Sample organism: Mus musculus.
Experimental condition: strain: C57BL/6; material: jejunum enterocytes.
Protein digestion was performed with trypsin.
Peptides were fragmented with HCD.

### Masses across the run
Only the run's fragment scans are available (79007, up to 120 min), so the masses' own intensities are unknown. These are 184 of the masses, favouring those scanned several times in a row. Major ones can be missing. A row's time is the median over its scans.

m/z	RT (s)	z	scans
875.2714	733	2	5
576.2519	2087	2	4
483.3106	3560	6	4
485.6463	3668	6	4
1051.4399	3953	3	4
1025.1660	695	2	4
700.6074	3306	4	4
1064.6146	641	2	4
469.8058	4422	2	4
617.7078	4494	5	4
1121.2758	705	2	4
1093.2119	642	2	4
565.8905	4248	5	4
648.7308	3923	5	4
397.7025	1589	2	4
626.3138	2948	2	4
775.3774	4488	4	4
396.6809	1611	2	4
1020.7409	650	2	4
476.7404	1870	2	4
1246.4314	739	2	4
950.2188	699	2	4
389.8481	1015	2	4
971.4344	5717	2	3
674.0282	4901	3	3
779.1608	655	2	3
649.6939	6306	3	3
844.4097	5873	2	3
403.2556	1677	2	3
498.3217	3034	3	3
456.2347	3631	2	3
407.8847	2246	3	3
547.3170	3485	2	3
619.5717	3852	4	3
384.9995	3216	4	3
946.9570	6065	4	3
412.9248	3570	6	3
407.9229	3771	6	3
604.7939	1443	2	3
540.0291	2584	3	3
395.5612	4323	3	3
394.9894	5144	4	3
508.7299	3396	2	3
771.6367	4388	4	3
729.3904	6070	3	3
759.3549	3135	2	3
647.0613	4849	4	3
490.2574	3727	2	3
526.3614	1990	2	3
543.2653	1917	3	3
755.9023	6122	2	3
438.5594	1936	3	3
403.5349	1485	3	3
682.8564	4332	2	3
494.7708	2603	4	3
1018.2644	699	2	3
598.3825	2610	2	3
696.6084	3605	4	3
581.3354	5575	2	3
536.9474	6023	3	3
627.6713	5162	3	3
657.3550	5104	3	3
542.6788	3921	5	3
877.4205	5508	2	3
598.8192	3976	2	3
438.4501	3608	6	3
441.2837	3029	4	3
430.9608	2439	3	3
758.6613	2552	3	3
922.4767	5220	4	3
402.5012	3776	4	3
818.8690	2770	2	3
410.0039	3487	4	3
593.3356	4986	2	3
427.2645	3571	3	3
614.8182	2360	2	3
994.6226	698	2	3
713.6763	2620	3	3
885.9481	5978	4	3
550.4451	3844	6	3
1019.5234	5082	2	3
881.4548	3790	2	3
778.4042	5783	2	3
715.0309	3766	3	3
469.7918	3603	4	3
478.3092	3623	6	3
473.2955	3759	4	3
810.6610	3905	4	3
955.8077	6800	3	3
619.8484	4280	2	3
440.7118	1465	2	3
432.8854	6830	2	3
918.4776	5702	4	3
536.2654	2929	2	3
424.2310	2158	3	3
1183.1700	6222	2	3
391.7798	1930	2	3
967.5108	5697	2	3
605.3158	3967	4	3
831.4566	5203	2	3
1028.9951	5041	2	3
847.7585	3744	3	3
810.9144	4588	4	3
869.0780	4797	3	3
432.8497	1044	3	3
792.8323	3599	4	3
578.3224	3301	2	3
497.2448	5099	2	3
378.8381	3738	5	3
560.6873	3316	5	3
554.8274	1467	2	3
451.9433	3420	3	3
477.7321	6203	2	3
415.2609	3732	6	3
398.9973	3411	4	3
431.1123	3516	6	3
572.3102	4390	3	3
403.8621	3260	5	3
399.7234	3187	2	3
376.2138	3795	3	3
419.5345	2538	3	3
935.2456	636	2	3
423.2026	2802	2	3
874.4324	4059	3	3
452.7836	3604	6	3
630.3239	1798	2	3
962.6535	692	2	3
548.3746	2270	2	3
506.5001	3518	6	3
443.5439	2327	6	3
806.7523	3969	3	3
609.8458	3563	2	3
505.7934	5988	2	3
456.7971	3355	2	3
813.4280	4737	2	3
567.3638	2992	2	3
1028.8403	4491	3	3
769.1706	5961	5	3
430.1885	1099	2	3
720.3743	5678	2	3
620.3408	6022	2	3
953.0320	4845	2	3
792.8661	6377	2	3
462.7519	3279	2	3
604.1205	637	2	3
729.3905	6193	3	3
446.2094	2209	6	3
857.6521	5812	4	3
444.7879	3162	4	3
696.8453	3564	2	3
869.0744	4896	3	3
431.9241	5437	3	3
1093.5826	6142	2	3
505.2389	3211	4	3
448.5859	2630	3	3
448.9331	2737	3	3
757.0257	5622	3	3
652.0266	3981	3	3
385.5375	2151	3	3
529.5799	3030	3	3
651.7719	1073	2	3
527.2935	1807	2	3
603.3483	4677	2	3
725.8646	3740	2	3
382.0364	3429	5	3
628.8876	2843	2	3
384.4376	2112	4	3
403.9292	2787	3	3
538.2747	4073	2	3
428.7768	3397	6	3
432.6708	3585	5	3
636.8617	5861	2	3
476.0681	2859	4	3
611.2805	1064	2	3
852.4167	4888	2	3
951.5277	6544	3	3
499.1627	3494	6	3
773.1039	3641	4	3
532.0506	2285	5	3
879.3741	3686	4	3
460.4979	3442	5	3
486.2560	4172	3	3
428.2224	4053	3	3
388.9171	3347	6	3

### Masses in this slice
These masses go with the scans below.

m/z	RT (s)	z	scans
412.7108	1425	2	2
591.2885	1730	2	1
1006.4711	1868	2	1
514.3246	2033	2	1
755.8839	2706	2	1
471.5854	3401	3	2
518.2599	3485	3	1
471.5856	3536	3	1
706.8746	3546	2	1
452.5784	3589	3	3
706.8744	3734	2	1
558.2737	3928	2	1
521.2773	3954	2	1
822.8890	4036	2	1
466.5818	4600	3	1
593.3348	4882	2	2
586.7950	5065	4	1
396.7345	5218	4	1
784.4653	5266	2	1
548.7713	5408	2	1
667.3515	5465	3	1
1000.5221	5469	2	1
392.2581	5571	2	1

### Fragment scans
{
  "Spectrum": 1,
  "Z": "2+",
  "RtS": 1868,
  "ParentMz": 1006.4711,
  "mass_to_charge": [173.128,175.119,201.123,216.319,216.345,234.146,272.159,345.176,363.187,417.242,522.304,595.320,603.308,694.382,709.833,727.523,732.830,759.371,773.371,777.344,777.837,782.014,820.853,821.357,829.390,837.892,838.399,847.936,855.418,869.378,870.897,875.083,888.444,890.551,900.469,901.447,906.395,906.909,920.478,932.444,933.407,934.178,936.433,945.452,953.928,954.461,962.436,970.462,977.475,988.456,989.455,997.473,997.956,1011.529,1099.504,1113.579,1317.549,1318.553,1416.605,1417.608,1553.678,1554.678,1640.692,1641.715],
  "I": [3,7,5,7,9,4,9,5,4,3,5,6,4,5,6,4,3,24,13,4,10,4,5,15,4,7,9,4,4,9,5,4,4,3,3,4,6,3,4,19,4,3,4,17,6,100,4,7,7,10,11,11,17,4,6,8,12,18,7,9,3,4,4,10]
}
Proposed sequence: SLAVSHVC[Carbamidomethyl]Q[Deamidated]C[Carbamidomethyl]HQGELER at M+1 (0.45); or SLAVSHVC[Carbamidomethyl]QC[Carbamidomethyl]HQ[Deamidated]GELER at M+1 (0.35)
Marked peaks for the first candidate:
mz,ion
173.13,a2
175.12,y1
201.12,b2
272.16,b3
417.24,y3
595.32,b6
603.31,y5
694.38,b7
777.34,y12²⁺
820.85,y13²⁺
821.36,y13²⁺ iso1
953.93,y16-NH3²⁺
962.44,y16²⁺
1317.55,y10
1318.55,y10 iso1
1416.61,y11
1417.61,y11 iso1
1553.68,y12
1554.68,y12 iso1
1640.69,y13

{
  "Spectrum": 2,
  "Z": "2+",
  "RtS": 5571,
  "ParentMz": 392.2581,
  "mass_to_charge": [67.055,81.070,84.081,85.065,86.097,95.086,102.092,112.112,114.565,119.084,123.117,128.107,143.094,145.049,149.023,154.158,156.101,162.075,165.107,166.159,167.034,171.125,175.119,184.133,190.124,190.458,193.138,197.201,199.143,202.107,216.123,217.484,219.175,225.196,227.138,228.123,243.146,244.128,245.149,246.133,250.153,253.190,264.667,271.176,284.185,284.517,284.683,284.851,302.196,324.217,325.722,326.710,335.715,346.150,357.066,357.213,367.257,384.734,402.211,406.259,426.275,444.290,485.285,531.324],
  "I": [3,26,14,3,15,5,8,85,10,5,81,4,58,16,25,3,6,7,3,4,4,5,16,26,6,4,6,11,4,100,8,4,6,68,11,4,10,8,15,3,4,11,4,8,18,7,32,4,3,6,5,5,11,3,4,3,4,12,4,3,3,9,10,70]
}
Proposed sequence: unidentified

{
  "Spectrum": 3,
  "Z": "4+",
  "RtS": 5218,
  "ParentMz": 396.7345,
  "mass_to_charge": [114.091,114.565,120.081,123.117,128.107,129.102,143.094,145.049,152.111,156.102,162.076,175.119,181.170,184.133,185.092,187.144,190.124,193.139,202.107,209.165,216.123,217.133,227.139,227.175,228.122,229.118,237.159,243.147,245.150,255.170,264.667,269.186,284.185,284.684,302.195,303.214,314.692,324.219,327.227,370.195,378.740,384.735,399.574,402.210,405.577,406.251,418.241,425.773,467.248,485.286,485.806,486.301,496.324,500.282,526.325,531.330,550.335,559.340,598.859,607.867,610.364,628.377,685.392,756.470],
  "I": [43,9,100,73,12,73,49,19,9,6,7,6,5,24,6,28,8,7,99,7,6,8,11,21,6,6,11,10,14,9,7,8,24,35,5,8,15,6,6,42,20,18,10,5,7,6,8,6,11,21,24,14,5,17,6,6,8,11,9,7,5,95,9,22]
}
Proposed sequence: [Acetyl]-VLDPFTIKPLDRK (0.85)
Marked peaks:
mz,ion
114.09,a1
120.08,Imm-F
129.10,y1-H2O
152.11,y2²⁺
227.18,a2
229.12,int LD
237.16,b2-H2O
255.17,b2
303.21,y2
314.69,y5²⁺
370.20,b3
378.74,y6²⁺
405.58,y10³⁺
418.24,y3
467.25,b4
485.81,y8²⁺
531.33,y4
550.34,y9-H2O²⁺
559.34,y9²⁺
598.86,y10-H2O²⁺
607.87,y10²⁺
610.36,y5-H2O
628.38,y5
756.47,y6

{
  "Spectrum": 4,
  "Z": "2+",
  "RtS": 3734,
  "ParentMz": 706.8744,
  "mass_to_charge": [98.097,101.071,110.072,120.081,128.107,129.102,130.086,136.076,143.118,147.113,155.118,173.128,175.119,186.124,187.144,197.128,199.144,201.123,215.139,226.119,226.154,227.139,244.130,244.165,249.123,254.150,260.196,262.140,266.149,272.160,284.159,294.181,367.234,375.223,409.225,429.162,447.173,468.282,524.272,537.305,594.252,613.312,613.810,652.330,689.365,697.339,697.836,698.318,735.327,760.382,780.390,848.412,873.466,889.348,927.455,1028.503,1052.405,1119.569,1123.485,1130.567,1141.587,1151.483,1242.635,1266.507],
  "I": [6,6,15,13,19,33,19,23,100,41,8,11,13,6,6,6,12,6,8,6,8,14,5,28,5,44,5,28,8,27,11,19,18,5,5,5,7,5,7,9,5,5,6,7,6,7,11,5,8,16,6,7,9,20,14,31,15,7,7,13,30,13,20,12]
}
Proposed sequence: [Carbamidomethyl]-ITITFQDKDFK (0.80)
Marked peaks:
mz,ion
101.07,Imm-Q
120.08,Imm-F
129.10,y1-H2O
130.09,y1-NH3
143.12,a1
147.11,y1
187.14,int TI-CO
197.13,int TI-H2O
215.14,int TI
244.13,int DK
244.17,a2
249.12,int TF
254.15,b2-H2O
272.16,b2
294.18,y2
367.23,b3-H2O
468.28,b4-H2O
537.31,y4
613.31,y10-NH3²⁺
613.81,y10-NH3²⁺ iso1
652.33,y5
780.39,y6
927.46,y7
1028.50,y8
1119.57,b9
1141.59,y9
1242.64,y10

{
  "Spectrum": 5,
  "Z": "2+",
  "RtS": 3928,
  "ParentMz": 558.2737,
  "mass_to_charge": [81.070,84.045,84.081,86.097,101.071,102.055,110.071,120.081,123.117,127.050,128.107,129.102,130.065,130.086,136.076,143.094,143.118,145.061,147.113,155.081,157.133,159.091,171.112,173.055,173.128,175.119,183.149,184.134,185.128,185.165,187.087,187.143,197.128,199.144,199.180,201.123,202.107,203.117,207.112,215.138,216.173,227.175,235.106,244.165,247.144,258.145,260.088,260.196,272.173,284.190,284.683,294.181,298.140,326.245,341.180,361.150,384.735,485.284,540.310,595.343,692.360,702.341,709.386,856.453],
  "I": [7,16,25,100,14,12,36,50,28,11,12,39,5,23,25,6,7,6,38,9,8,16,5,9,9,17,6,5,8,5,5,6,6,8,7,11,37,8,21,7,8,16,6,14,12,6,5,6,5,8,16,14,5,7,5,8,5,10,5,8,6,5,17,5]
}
Proposed sequence: GDSFNTSLFK (0.99)
Marked peaks:
mz,ion
84.08,Imm-K-NH3
86.10,Imm-L/I
120.08,Imm-F
129.10,y1-H2O
130.09,y1-NH3
145.06,a2
147.11,y1
173.06,b2
260.09,b3
294.18,y2
595.34,y5
692.36,y6-NH3
709.39,y6
856.45,y7

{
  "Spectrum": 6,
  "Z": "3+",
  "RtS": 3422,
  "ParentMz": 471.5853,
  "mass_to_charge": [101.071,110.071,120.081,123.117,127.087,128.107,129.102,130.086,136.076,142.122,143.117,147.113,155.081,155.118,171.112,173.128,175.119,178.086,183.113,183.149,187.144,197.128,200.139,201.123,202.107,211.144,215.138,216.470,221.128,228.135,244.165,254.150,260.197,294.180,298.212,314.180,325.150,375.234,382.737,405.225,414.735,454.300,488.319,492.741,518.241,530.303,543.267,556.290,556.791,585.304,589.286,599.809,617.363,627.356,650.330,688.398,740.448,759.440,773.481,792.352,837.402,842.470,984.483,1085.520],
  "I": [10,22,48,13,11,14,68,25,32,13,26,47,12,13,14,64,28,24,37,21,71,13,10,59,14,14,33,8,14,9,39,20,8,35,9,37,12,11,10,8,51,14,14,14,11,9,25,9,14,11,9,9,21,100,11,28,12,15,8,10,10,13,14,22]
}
Proposed sequence: ITITFQD[Carbamidomethyl]KDFK (0.30); or ITITFQDKD[Carbamidomethyl]FK (0.30); or ITITFQDK[Carbamidomethyl]DFK (0.10)
Marked peaks for the first candidate:
mz,ion
101.07,Imm-Q
120.08,Imm-F
129.10,y1-H2O
130.09,y1-NH3
147.11,y1
187.14,a2
197.13,b2-H2O
215.14,b2
294.18,y2
492.74,y7²⁺
543.27,y8²⁺
599.81,y9²⁺
650.33,y10²⁺
837.40,y6
984.48,y7
1085.52,y8

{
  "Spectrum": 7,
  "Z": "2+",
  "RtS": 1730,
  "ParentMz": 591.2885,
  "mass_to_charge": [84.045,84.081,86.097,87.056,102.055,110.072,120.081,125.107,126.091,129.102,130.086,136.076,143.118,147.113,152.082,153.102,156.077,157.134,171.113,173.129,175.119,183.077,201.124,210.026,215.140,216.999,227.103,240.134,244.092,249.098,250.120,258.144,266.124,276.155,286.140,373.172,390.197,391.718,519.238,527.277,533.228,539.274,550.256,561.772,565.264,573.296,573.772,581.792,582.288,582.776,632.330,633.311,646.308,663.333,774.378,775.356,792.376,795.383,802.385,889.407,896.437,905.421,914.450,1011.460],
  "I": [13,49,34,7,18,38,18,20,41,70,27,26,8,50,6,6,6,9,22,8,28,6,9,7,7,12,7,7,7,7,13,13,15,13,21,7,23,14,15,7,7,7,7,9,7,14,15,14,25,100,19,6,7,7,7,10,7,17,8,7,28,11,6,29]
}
Proposed sequence: [Acetyl]-KDTYLENEK (0.90)
Marked peaks:
mz,ion
84.05,Imm-E-H2O
84.08,Imm-K-NH3
86.10,Imm-L/I
87.06,Imm-N
102.06,Imm-E
129.10,y1-H2O
130.09,y1-NH3
136.08,Imm-Y
143.12,a1
147.11,y1
171.11,b1
244.09,int EN
258.14,a2
276.16,y2
286.14,b2
373.17,y3-NH3
390.20,y3
519.24,y4
533.23,b4-NH3
550.26,b4
582.29,parent-H2O²⁺
582.78,parent-NH3²⁺
632.33,y5
646.31,b5-NH3
663.33,b5
775.36,b6-NH3
792.38,b6
795.38,y6
896.44,y7
1011.46,y8

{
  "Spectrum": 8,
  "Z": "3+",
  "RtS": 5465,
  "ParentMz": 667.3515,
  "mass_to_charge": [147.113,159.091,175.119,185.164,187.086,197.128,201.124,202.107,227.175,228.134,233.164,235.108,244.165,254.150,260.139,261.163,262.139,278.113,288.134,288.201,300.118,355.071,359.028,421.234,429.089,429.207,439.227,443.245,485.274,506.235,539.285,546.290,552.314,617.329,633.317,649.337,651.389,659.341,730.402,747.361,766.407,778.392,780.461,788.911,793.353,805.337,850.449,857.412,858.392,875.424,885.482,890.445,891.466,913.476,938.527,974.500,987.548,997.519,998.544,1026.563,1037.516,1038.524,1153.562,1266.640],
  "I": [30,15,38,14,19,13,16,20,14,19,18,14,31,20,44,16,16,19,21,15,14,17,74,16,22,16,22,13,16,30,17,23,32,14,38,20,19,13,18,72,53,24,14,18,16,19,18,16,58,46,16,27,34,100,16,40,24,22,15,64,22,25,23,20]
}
Proposed sequence: TSLHIVDFLVQNSGNLDK (0.99)
Marked peaks:
mz,ion
147.11,y1
262.14,y2
429.21,y8-H2O²⁺
439.23,b4
546.29,y5
552.31,b5
633.32,y6
651.39,b6
747.36,y7
766.41,b7
857.41,y8-H2O
858.39,y8-NH3
875.42,y8
885.48,a8
913.48,b8
974.50,y9
1026.56,b9
Probable second peptide in the scan: TWPDHGVPSDPGGVLDFLEEVHHK/4 at m/z 667.83, with b2 288.13, y5 649.34, y7 891.47, y9 1153.56, y10 1266.64

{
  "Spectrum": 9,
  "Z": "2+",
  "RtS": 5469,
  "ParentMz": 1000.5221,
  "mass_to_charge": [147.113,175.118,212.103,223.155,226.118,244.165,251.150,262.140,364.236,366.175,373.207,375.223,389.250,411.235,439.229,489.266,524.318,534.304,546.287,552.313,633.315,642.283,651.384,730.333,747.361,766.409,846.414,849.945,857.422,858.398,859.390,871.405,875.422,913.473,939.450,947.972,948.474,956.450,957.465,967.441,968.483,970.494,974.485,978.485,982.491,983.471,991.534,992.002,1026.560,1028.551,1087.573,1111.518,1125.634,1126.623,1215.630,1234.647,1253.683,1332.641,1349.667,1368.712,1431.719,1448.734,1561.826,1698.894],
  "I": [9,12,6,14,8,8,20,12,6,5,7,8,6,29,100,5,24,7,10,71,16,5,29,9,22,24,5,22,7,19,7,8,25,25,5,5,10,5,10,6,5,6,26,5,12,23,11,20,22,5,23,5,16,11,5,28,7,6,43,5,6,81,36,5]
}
Same neutral mass as scan 8, at another charge and at about the same time. Shared peaks include that scan's b9, y1, y2, y5, y6, y7, y8 and y9.
Proposed sequence: TSLHIVDFLVQNSGNLDK (0.99)
Marked peaks:
mz,ion
147.11,y1
223.16,int LH-CO
251.15,int LH
262.14,y2
364.24,int LHI
375.22,y3
411.24,a4
439.23,b4
489.27,y4
524.32,a5
534.30,b5-H2O
546.29,y5
552.31,b5
633.32,y6
651.38,b6
730.33,y7-NH3
747.36,y7
766.41,b7
849.95,y15²⁺
858.40,y8-NH3
875.42,y8
913.47,b8
957.47,y9-NH3
974.49,y9
992.00,parent-NH3²⁺
1026.56,b9
1087.57,y10
1125.63,b10
1234.65,y11
1253.68,b11
1332.64,y12-NH3
1349.67,y12
1431.72,y13-NH3
1448.73,y13
1561.83,y14
1698.89,y15

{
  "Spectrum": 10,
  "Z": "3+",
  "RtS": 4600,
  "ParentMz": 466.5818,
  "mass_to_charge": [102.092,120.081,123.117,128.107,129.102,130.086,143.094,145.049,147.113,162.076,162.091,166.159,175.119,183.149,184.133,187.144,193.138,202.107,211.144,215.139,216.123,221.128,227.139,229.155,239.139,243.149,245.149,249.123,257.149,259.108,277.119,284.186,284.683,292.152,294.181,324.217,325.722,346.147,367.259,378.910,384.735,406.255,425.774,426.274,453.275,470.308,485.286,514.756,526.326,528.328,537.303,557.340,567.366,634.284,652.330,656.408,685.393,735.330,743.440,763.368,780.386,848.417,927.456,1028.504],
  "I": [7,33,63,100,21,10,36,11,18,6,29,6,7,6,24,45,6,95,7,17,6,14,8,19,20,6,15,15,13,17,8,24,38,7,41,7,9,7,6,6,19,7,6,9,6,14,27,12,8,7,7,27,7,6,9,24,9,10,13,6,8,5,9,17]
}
Proposed sequence: [Acetyl]-ITITFQDKDFK (0.80)
Marked peaks:
mz,ion
120.08,Imm-F
128.11,a1
129.10,y1-H2O
130.09,y1-NH3
147.11,y1
229.16,a2
239.14,b2-H2O
257.15,b2
294.18,y2
453.28,b4-H2O
514.76,y8²⁺
537.30,y4
652.33,y5
763.37,y6-NH3
780.39,y6
927.46,y7
1028.50,y8

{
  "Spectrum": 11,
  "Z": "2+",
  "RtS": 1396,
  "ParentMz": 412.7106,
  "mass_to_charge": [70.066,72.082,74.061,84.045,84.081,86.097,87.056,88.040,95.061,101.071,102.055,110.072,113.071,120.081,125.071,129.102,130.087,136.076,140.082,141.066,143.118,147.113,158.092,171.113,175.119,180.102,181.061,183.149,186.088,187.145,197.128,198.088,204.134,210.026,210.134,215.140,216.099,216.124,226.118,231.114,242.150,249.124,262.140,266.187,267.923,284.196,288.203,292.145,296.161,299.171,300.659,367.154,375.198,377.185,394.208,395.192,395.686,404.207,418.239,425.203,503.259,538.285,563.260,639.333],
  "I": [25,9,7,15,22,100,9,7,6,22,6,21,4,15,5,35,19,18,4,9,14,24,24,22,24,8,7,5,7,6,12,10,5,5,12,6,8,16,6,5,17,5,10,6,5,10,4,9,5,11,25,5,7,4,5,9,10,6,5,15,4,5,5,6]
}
Proposed sequence: NATIYDK (0.98)
Marked peaks:
mz,ion
74.06,Imm-T
84.08,Imm-K-NH3
86.10,Imm-L/I
87.06,a1
88.04,Imm-D
129.10,y1-H2O
130.09,y1-NH3
136.08,Imm-Y
147.11,y1
158.09,a2
186.09,b2
262.14,y2
425.20,y3
538.29,y4
639.33,y5

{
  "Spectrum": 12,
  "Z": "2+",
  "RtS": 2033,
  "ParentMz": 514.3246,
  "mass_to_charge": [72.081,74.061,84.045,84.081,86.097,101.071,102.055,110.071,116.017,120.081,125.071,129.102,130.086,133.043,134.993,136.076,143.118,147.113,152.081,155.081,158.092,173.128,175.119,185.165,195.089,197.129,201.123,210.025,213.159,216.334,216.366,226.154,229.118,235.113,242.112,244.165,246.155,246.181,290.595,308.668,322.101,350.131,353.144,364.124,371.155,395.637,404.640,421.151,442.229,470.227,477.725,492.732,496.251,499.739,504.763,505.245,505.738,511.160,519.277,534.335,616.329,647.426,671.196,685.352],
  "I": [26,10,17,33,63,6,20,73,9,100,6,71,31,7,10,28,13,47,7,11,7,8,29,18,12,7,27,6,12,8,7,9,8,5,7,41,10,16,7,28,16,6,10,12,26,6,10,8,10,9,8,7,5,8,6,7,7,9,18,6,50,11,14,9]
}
Proposed sequence: HGLLLIHPK (0.99)
Marked peaks:
mz,ion
84.08,Imm-K-NH3
86.10,Imm-L/I
110.07,Imm-H
129.10,y1-H2O
130.09,y1-NH3
147.11,y1
195.09,b2
226.15,y2-H2O
244.17,y2
534.34,b5
647.43,b6

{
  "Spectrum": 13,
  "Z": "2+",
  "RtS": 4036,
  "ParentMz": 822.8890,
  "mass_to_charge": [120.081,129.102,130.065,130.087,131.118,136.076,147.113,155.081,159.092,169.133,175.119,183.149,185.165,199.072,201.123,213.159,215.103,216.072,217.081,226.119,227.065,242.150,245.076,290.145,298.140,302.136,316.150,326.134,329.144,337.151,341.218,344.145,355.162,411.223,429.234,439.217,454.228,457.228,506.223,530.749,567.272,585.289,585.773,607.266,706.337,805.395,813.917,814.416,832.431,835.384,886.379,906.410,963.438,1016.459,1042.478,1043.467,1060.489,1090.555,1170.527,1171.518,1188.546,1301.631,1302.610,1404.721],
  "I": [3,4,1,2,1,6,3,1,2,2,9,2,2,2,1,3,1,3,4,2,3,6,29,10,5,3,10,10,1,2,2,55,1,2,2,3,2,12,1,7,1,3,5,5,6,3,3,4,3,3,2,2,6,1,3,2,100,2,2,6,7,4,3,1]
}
Proposed sequence: [Acetyl]-SDVLQPGAEVTTDDR (0.85)
Marked peaks:
mz,ion
155.08,int PG
175.12,y1
185.17,int VL-CO
201.12,int VT
213.16,int VL
215.10,int DV
217.08,a2
226.12,int QP
227.07,b2-H2O
242.15,int LQ
245.08,b2
290.15,y2
316.15,a3
326.13,b3-H2O
341.22,int VLQ
344.15,b3
355.16,int PGAE
429.23,a4
439.22,b4-H2O
454.23,int PGAEV
457.23,b4
506.22,y4
530.75,y10²⁺
567.27,b5-H2O
585.29,b5
585.77,y11-H2O²⁺
607.27,y5
706.34,y6
835.38,y7
906.41,y8
963.44,y9
1042.48,y10-H2O
1043.47,y10-NH3
1060.49,y10
1170.53,y11-H2O
1171.52,y11-NH3
1188.55,y11
1301.63,y12

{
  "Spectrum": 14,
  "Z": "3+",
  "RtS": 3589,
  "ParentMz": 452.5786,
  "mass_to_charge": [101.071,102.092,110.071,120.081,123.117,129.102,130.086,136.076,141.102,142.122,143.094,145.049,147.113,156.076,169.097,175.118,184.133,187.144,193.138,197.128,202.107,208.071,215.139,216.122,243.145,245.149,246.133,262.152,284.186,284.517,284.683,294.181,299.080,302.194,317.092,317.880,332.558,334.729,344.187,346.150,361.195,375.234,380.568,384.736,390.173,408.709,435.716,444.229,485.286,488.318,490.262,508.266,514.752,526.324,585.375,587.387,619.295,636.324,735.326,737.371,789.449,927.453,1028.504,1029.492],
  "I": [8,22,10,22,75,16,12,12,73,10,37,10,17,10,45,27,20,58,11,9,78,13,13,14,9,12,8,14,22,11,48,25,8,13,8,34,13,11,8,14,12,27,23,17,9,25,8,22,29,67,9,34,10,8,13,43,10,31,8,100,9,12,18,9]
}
Proposed sequence: ITITFQDKDFK (0.90)
Marked peaks:
mz,ion
101.07,Imm-Q
120.08,Imm-F
129.10,y1-H2O
130.09,y1-NH3
147.11,y1
187.14,a2
197.13,b2-H2O
215.14,b2
294.18,y2
514.75,y8²⁺
927.45,y7
1028.50,y8

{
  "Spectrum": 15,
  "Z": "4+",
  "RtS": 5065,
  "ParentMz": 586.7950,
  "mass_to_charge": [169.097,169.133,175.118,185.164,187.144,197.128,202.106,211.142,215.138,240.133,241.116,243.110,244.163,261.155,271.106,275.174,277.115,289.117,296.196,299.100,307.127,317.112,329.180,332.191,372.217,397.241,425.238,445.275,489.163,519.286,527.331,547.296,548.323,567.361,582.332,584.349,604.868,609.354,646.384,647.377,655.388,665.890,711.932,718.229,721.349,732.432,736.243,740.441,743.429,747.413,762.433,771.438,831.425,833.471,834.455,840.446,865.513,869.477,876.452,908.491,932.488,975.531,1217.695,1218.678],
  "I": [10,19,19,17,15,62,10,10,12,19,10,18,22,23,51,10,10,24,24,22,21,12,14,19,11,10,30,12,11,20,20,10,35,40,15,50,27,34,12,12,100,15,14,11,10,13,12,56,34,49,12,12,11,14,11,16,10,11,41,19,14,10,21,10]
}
Proposed sequence: [Acetyl]-EYDDNGEGITIFRPLHLANK (0.75)
Marked peaks:
mz,ion
261.16,y2
307.13,a2
317.11,b2-H2O
332.19,y3
445.28,y4
548.32,y9²⁺
582.33,y5
604.87,y10²⁺
646.38,y11-H2O²⁺
655.39,y11²⁺
711.93,y12²⁺
718.23,b6-H2O
736.24,b6
740.44,y13²⁺
833.47,y15²⁺

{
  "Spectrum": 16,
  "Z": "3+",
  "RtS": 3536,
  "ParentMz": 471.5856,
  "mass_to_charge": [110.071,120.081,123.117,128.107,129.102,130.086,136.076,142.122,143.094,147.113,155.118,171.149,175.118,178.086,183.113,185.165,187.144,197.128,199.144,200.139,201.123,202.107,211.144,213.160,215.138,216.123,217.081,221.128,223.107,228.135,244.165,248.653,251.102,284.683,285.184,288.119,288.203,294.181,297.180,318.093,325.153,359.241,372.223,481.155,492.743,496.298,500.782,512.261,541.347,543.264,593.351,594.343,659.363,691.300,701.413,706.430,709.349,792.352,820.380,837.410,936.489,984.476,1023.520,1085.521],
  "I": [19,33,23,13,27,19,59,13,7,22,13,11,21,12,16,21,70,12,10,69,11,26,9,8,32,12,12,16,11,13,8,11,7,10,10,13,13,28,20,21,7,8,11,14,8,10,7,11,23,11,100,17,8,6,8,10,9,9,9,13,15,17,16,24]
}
Proposed sequence: ITITFQD[Carbamidomethyl]KDFK (0.35); or ITITFQDKD[Carbamidomethyl]FK (0.35); or ITITFQDK[Carbamidomethyl]DFK (0.10)
Marked peaks for the first candidate:
mz,ion
120.08,Imm-F
129.10,y1-H2O
130.09,y1-NH3
147.11,y1
187.14,a2
197.13,b2-H2O
215.14,b2
294.18,y2
492.74,y7²⁺
543.26,y8²⁺
709.35,y5
820.38,y6-NH3
837.41,y6
984.48,y7
1085.52,y8

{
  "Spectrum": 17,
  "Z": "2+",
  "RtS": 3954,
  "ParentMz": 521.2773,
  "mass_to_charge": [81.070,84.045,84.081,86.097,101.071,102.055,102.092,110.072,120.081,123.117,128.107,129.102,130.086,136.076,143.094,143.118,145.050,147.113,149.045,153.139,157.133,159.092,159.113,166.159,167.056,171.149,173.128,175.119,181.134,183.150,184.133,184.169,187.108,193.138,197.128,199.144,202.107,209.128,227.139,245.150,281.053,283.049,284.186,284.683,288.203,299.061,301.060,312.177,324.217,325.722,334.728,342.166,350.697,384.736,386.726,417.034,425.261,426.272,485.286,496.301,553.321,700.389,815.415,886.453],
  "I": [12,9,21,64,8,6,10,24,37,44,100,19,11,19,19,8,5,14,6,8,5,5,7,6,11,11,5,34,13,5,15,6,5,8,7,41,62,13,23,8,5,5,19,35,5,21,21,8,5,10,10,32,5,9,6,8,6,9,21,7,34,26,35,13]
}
Proposed sequence: [Acetyl]-LADFGALHR (0.85)
Marked peaks:
mz,ion
86.10,Imm-L/I
110.07,Imm-H
120.08,Imm-F
128.11,a1
175.12,y1
199.14,a2
209.13,b2-H2O
227.14,b2
312.18,y2
342.17,b3
350.70,y6²⁺
425.26,y3
496.30,y4
553.32,y5
700.39,y6
815.42,y7
886.45,y8

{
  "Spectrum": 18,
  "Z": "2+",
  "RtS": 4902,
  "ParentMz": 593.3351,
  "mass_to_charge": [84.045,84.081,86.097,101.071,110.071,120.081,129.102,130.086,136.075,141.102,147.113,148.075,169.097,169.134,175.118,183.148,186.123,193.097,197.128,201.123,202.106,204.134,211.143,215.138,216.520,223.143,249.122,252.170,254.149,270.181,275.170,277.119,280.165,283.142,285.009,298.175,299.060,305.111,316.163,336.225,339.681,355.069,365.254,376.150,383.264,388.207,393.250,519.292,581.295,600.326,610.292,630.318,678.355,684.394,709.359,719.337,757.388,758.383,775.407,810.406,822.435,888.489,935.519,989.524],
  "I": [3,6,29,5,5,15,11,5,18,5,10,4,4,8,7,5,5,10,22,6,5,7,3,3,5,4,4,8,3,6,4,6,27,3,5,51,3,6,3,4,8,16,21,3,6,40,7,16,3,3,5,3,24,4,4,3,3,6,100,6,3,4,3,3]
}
Proposed sequence: [Delta:H(2)C(2)]-LGTLPPAFSTR (0.85)
Marked peaks:
mz,ion
86.10,Imm-L/I
120.08,Imm-F
141.10,int PA-CO
169.10,int PA
169.13,a2
175.12,y1
183.15,int LP-CO
197.13,b2
211.14,int LP
215.14,int TL
270.18,a3
280.17,b3-H2O
298.18,b3
316.16,int PAF
339.68,y6²⁺
388.21,y7²⁺
393.25,b4-H2O
678.36,y6
758.38,y7-NH3
775.41,y7
888.49,y8

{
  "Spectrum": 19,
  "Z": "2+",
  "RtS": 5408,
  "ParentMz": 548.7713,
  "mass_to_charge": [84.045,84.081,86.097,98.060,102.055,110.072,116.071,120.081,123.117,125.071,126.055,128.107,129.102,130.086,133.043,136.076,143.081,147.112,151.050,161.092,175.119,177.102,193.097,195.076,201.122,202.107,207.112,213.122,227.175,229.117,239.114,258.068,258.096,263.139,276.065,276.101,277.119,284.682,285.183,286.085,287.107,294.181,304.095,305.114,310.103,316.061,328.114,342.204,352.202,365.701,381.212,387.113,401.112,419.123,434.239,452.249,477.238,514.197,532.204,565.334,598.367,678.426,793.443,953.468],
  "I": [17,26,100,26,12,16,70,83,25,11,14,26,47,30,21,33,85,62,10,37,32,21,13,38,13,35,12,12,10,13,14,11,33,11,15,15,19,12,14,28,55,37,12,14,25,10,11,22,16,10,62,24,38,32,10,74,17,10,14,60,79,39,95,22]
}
Proposed sequence: [Acetyl]-TC[Carbamidomethyl]DLLASFK (0.85)
Marked peaks:
mz,ion
84.08,Imm-K-NH3
86.10,Imm-L/I
116.07,a1
120.08,Imm-F
129.10,y1-H2O
130.09,y1-NH3
133.04,Imm-C(cam)
147.11,y1
201.12,int DL-CO
227.18,int LL
229.12,int DL
276.07,int C[Carbamidomethyl]D
276.10,a2
286.09,b2-H2O
294.18,y2
304.10,b2
342.20,int DLL
381.21,y3
401.11,b3-H2O
419.12,b3
434.24,y4-H2O
452.25,y4
477.24,y8²⁺
514.20,b4-H2O
532.20,b4
565.33,y5
793.44,y7
953.47,y8

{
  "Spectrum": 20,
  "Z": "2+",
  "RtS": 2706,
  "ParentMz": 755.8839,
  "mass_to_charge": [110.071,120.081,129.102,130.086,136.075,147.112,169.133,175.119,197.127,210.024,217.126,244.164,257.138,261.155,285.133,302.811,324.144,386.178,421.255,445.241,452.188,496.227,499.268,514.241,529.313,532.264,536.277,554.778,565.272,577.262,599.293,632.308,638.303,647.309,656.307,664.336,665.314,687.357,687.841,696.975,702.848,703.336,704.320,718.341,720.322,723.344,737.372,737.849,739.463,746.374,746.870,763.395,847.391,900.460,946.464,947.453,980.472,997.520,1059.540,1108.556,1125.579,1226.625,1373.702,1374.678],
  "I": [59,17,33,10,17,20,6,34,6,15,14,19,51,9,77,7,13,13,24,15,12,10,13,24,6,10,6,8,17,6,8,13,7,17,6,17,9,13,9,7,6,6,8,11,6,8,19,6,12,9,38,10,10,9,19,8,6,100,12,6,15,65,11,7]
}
Proposed sequence: HFTQPHVQDFVR (0.99)
Marked peaks:
mz,ion
110.07,Imm-H
120.08,Imm-F
175.12,y1
257.14,a2
285.13,b2
386.18,b3
421.26,y3
496.23,b4-H2O
499.27,y8²⁺
514.24,b4
536.28,y4
554.78,y9-NH3²⁺
647.31,y5-NH3
664.34,y5
687.36,y11²⁺
746.37,y6-NH3
746.87,parent-H2O²⁺
763.40,y6
900.46,y7
997.52,y8
1108.56,y9-NH3
1125.58,y9
1226.63,y10
1373.70,y11

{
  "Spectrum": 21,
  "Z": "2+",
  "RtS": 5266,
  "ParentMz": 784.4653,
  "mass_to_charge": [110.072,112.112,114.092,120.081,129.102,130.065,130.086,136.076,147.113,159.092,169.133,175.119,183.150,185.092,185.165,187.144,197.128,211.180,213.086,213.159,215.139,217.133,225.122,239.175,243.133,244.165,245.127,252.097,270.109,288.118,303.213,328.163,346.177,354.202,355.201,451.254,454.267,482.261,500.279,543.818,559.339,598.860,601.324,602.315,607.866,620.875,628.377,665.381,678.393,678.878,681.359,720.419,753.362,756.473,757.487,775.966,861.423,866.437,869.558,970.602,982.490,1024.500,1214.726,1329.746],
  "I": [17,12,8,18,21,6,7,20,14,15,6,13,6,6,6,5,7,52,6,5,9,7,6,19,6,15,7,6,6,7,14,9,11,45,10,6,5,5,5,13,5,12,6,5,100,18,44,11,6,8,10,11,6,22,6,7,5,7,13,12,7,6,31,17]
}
Compared with scan 3, the neutral mass is about 15.99 Da lighter. The peaks in common include that scan's y2, y5, y6, y9²⁺ and y10²⁺. Moved by the same mass: that scan's b2 to 239.18, b3 to 354.20, b4 to 451.25.
Proposed sequence: [Delta:H(2)C(2)]-VLDPFTIKPLDRK (0.85)
Marked peaks:
mz,ion
120.08,Imm-F
129.10,y1-H2O
130.09,y1-NH3
147.11,y1
185.09,int DP-CO
187.14,int TI-CO
197.13,int TI-H2O
211.18,a2
213.09,int DP
215.14,int TI
217.13,int PF-CO
239.18,b2
245.13,int PF
303.21,y2
328.16,int PFT-H2O
346.18,int PFT
354.20,b3
451.25,b4
454.27,int KPLD
559.34,y9²⁺
598.86,y10-H2O²⁺
607.87,y10²⁺
628.38,y5
665.38,y11²⁺
681.36,b6-H2O
756.47,y6
869.56,y7
970.60,y8
1214.73,y10
1329.75,y11

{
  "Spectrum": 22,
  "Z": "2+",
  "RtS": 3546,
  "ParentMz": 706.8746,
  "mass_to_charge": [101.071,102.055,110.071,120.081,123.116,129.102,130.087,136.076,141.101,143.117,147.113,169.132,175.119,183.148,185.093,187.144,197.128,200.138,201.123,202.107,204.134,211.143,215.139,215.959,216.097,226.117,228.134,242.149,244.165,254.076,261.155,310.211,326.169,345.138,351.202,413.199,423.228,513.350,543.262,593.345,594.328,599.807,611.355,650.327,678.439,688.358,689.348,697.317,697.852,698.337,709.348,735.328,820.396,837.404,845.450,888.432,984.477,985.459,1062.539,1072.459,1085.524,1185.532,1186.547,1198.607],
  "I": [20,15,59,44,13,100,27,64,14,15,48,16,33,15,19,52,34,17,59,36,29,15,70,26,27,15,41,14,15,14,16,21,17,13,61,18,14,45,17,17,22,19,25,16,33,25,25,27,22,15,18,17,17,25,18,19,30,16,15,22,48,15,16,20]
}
Proposed sequence: none found

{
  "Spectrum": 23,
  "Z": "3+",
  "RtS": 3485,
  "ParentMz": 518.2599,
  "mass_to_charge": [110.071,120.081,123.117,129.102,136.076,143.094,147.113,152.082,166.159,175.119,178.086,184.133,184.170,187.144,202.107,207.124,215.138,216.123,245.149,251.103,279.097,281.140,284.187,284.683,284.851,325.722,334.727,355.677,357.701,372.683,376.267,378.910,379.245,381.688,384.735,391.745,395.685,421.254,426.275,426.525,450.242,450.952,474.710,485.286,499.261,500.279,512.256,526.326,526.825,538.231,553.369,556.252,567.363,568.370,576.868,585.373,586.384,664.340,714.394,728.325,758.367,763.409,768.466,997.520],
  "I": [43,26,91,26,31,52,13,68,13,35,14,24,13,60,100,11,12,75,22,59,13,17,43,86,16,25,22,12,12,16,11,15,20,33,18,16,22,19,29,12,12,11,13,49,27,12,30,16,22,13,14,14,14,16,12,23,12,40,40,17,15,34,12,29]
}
Proposed sequence: [Acetyl]-HFTQPHVQDFVR (0.25)
Marked peaks:
mz,ion
110.07,Imm-H
120.08,Imm-F
152.08,a1
175.12,y1
395.69,b6²⁺
421.25,y3
499.26,y8²⁺
512.26,parent-H2O³⁺
556.25,b4
664.34,y5
763.41,y6
997.52,y8

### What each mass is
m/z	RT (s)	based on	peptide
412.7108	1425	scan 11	NATIYDK
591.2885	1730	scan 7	[Acetyl]-KDTYLENEK
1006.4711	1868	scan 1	SLAVSHVC[Carbamidomethyl]Q[Deamidated]C[Carbamidomethyl]HQGELER at M+1 (only a guess)
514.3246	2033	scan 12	HGLLLIHPK
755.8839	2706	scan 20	HFTQPHVQDFVR
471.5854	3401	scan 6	ITITFQD[Carbamidomethyl]KDFK (only a guess)
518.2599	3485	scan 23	[Acetyl]-HFTQPHVQDFVR (only a guess)
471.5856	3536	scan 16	ITITFQD[Carbamidomethyl]KDFK (only a guess)
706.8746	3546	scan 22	unlabelled
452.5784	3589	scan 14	ITITFQDKDFK
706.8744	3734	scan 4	[Carbamidomethyl]-ITITFQDKDFK (uncertain)
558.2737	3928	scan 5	GDSFNTSLFK
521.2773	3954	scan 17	[Acetyl]-LADFGALHR
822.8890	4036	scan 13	[Acetyl]-SDVLQPGAEVTTDDR
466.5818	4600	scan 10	[Acetyl]-ITITFQDKDFK (uncertain)
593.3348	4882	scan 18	[Delta:H(2)C(2)]-LGTLPPAFSTR
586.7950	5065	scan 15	[Acetyl]-EYDDNGEGITIFRPLHLANK (uncertain)
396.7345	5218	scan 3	[Acetyl]-VLDPFTIKPLDRK
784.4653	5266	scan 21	[Delta:H(2)C(2)]-VLDPFTIKPLDRK
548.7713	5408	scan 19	[Acetyl]-TC[Carbamidomethyl]DLLASFK
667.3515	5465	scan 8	TSLHIVDFLVQNSGNLDK
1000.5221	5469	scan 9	TSLHIVDFLVQNSGNLDK
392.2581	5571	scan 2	unlabelled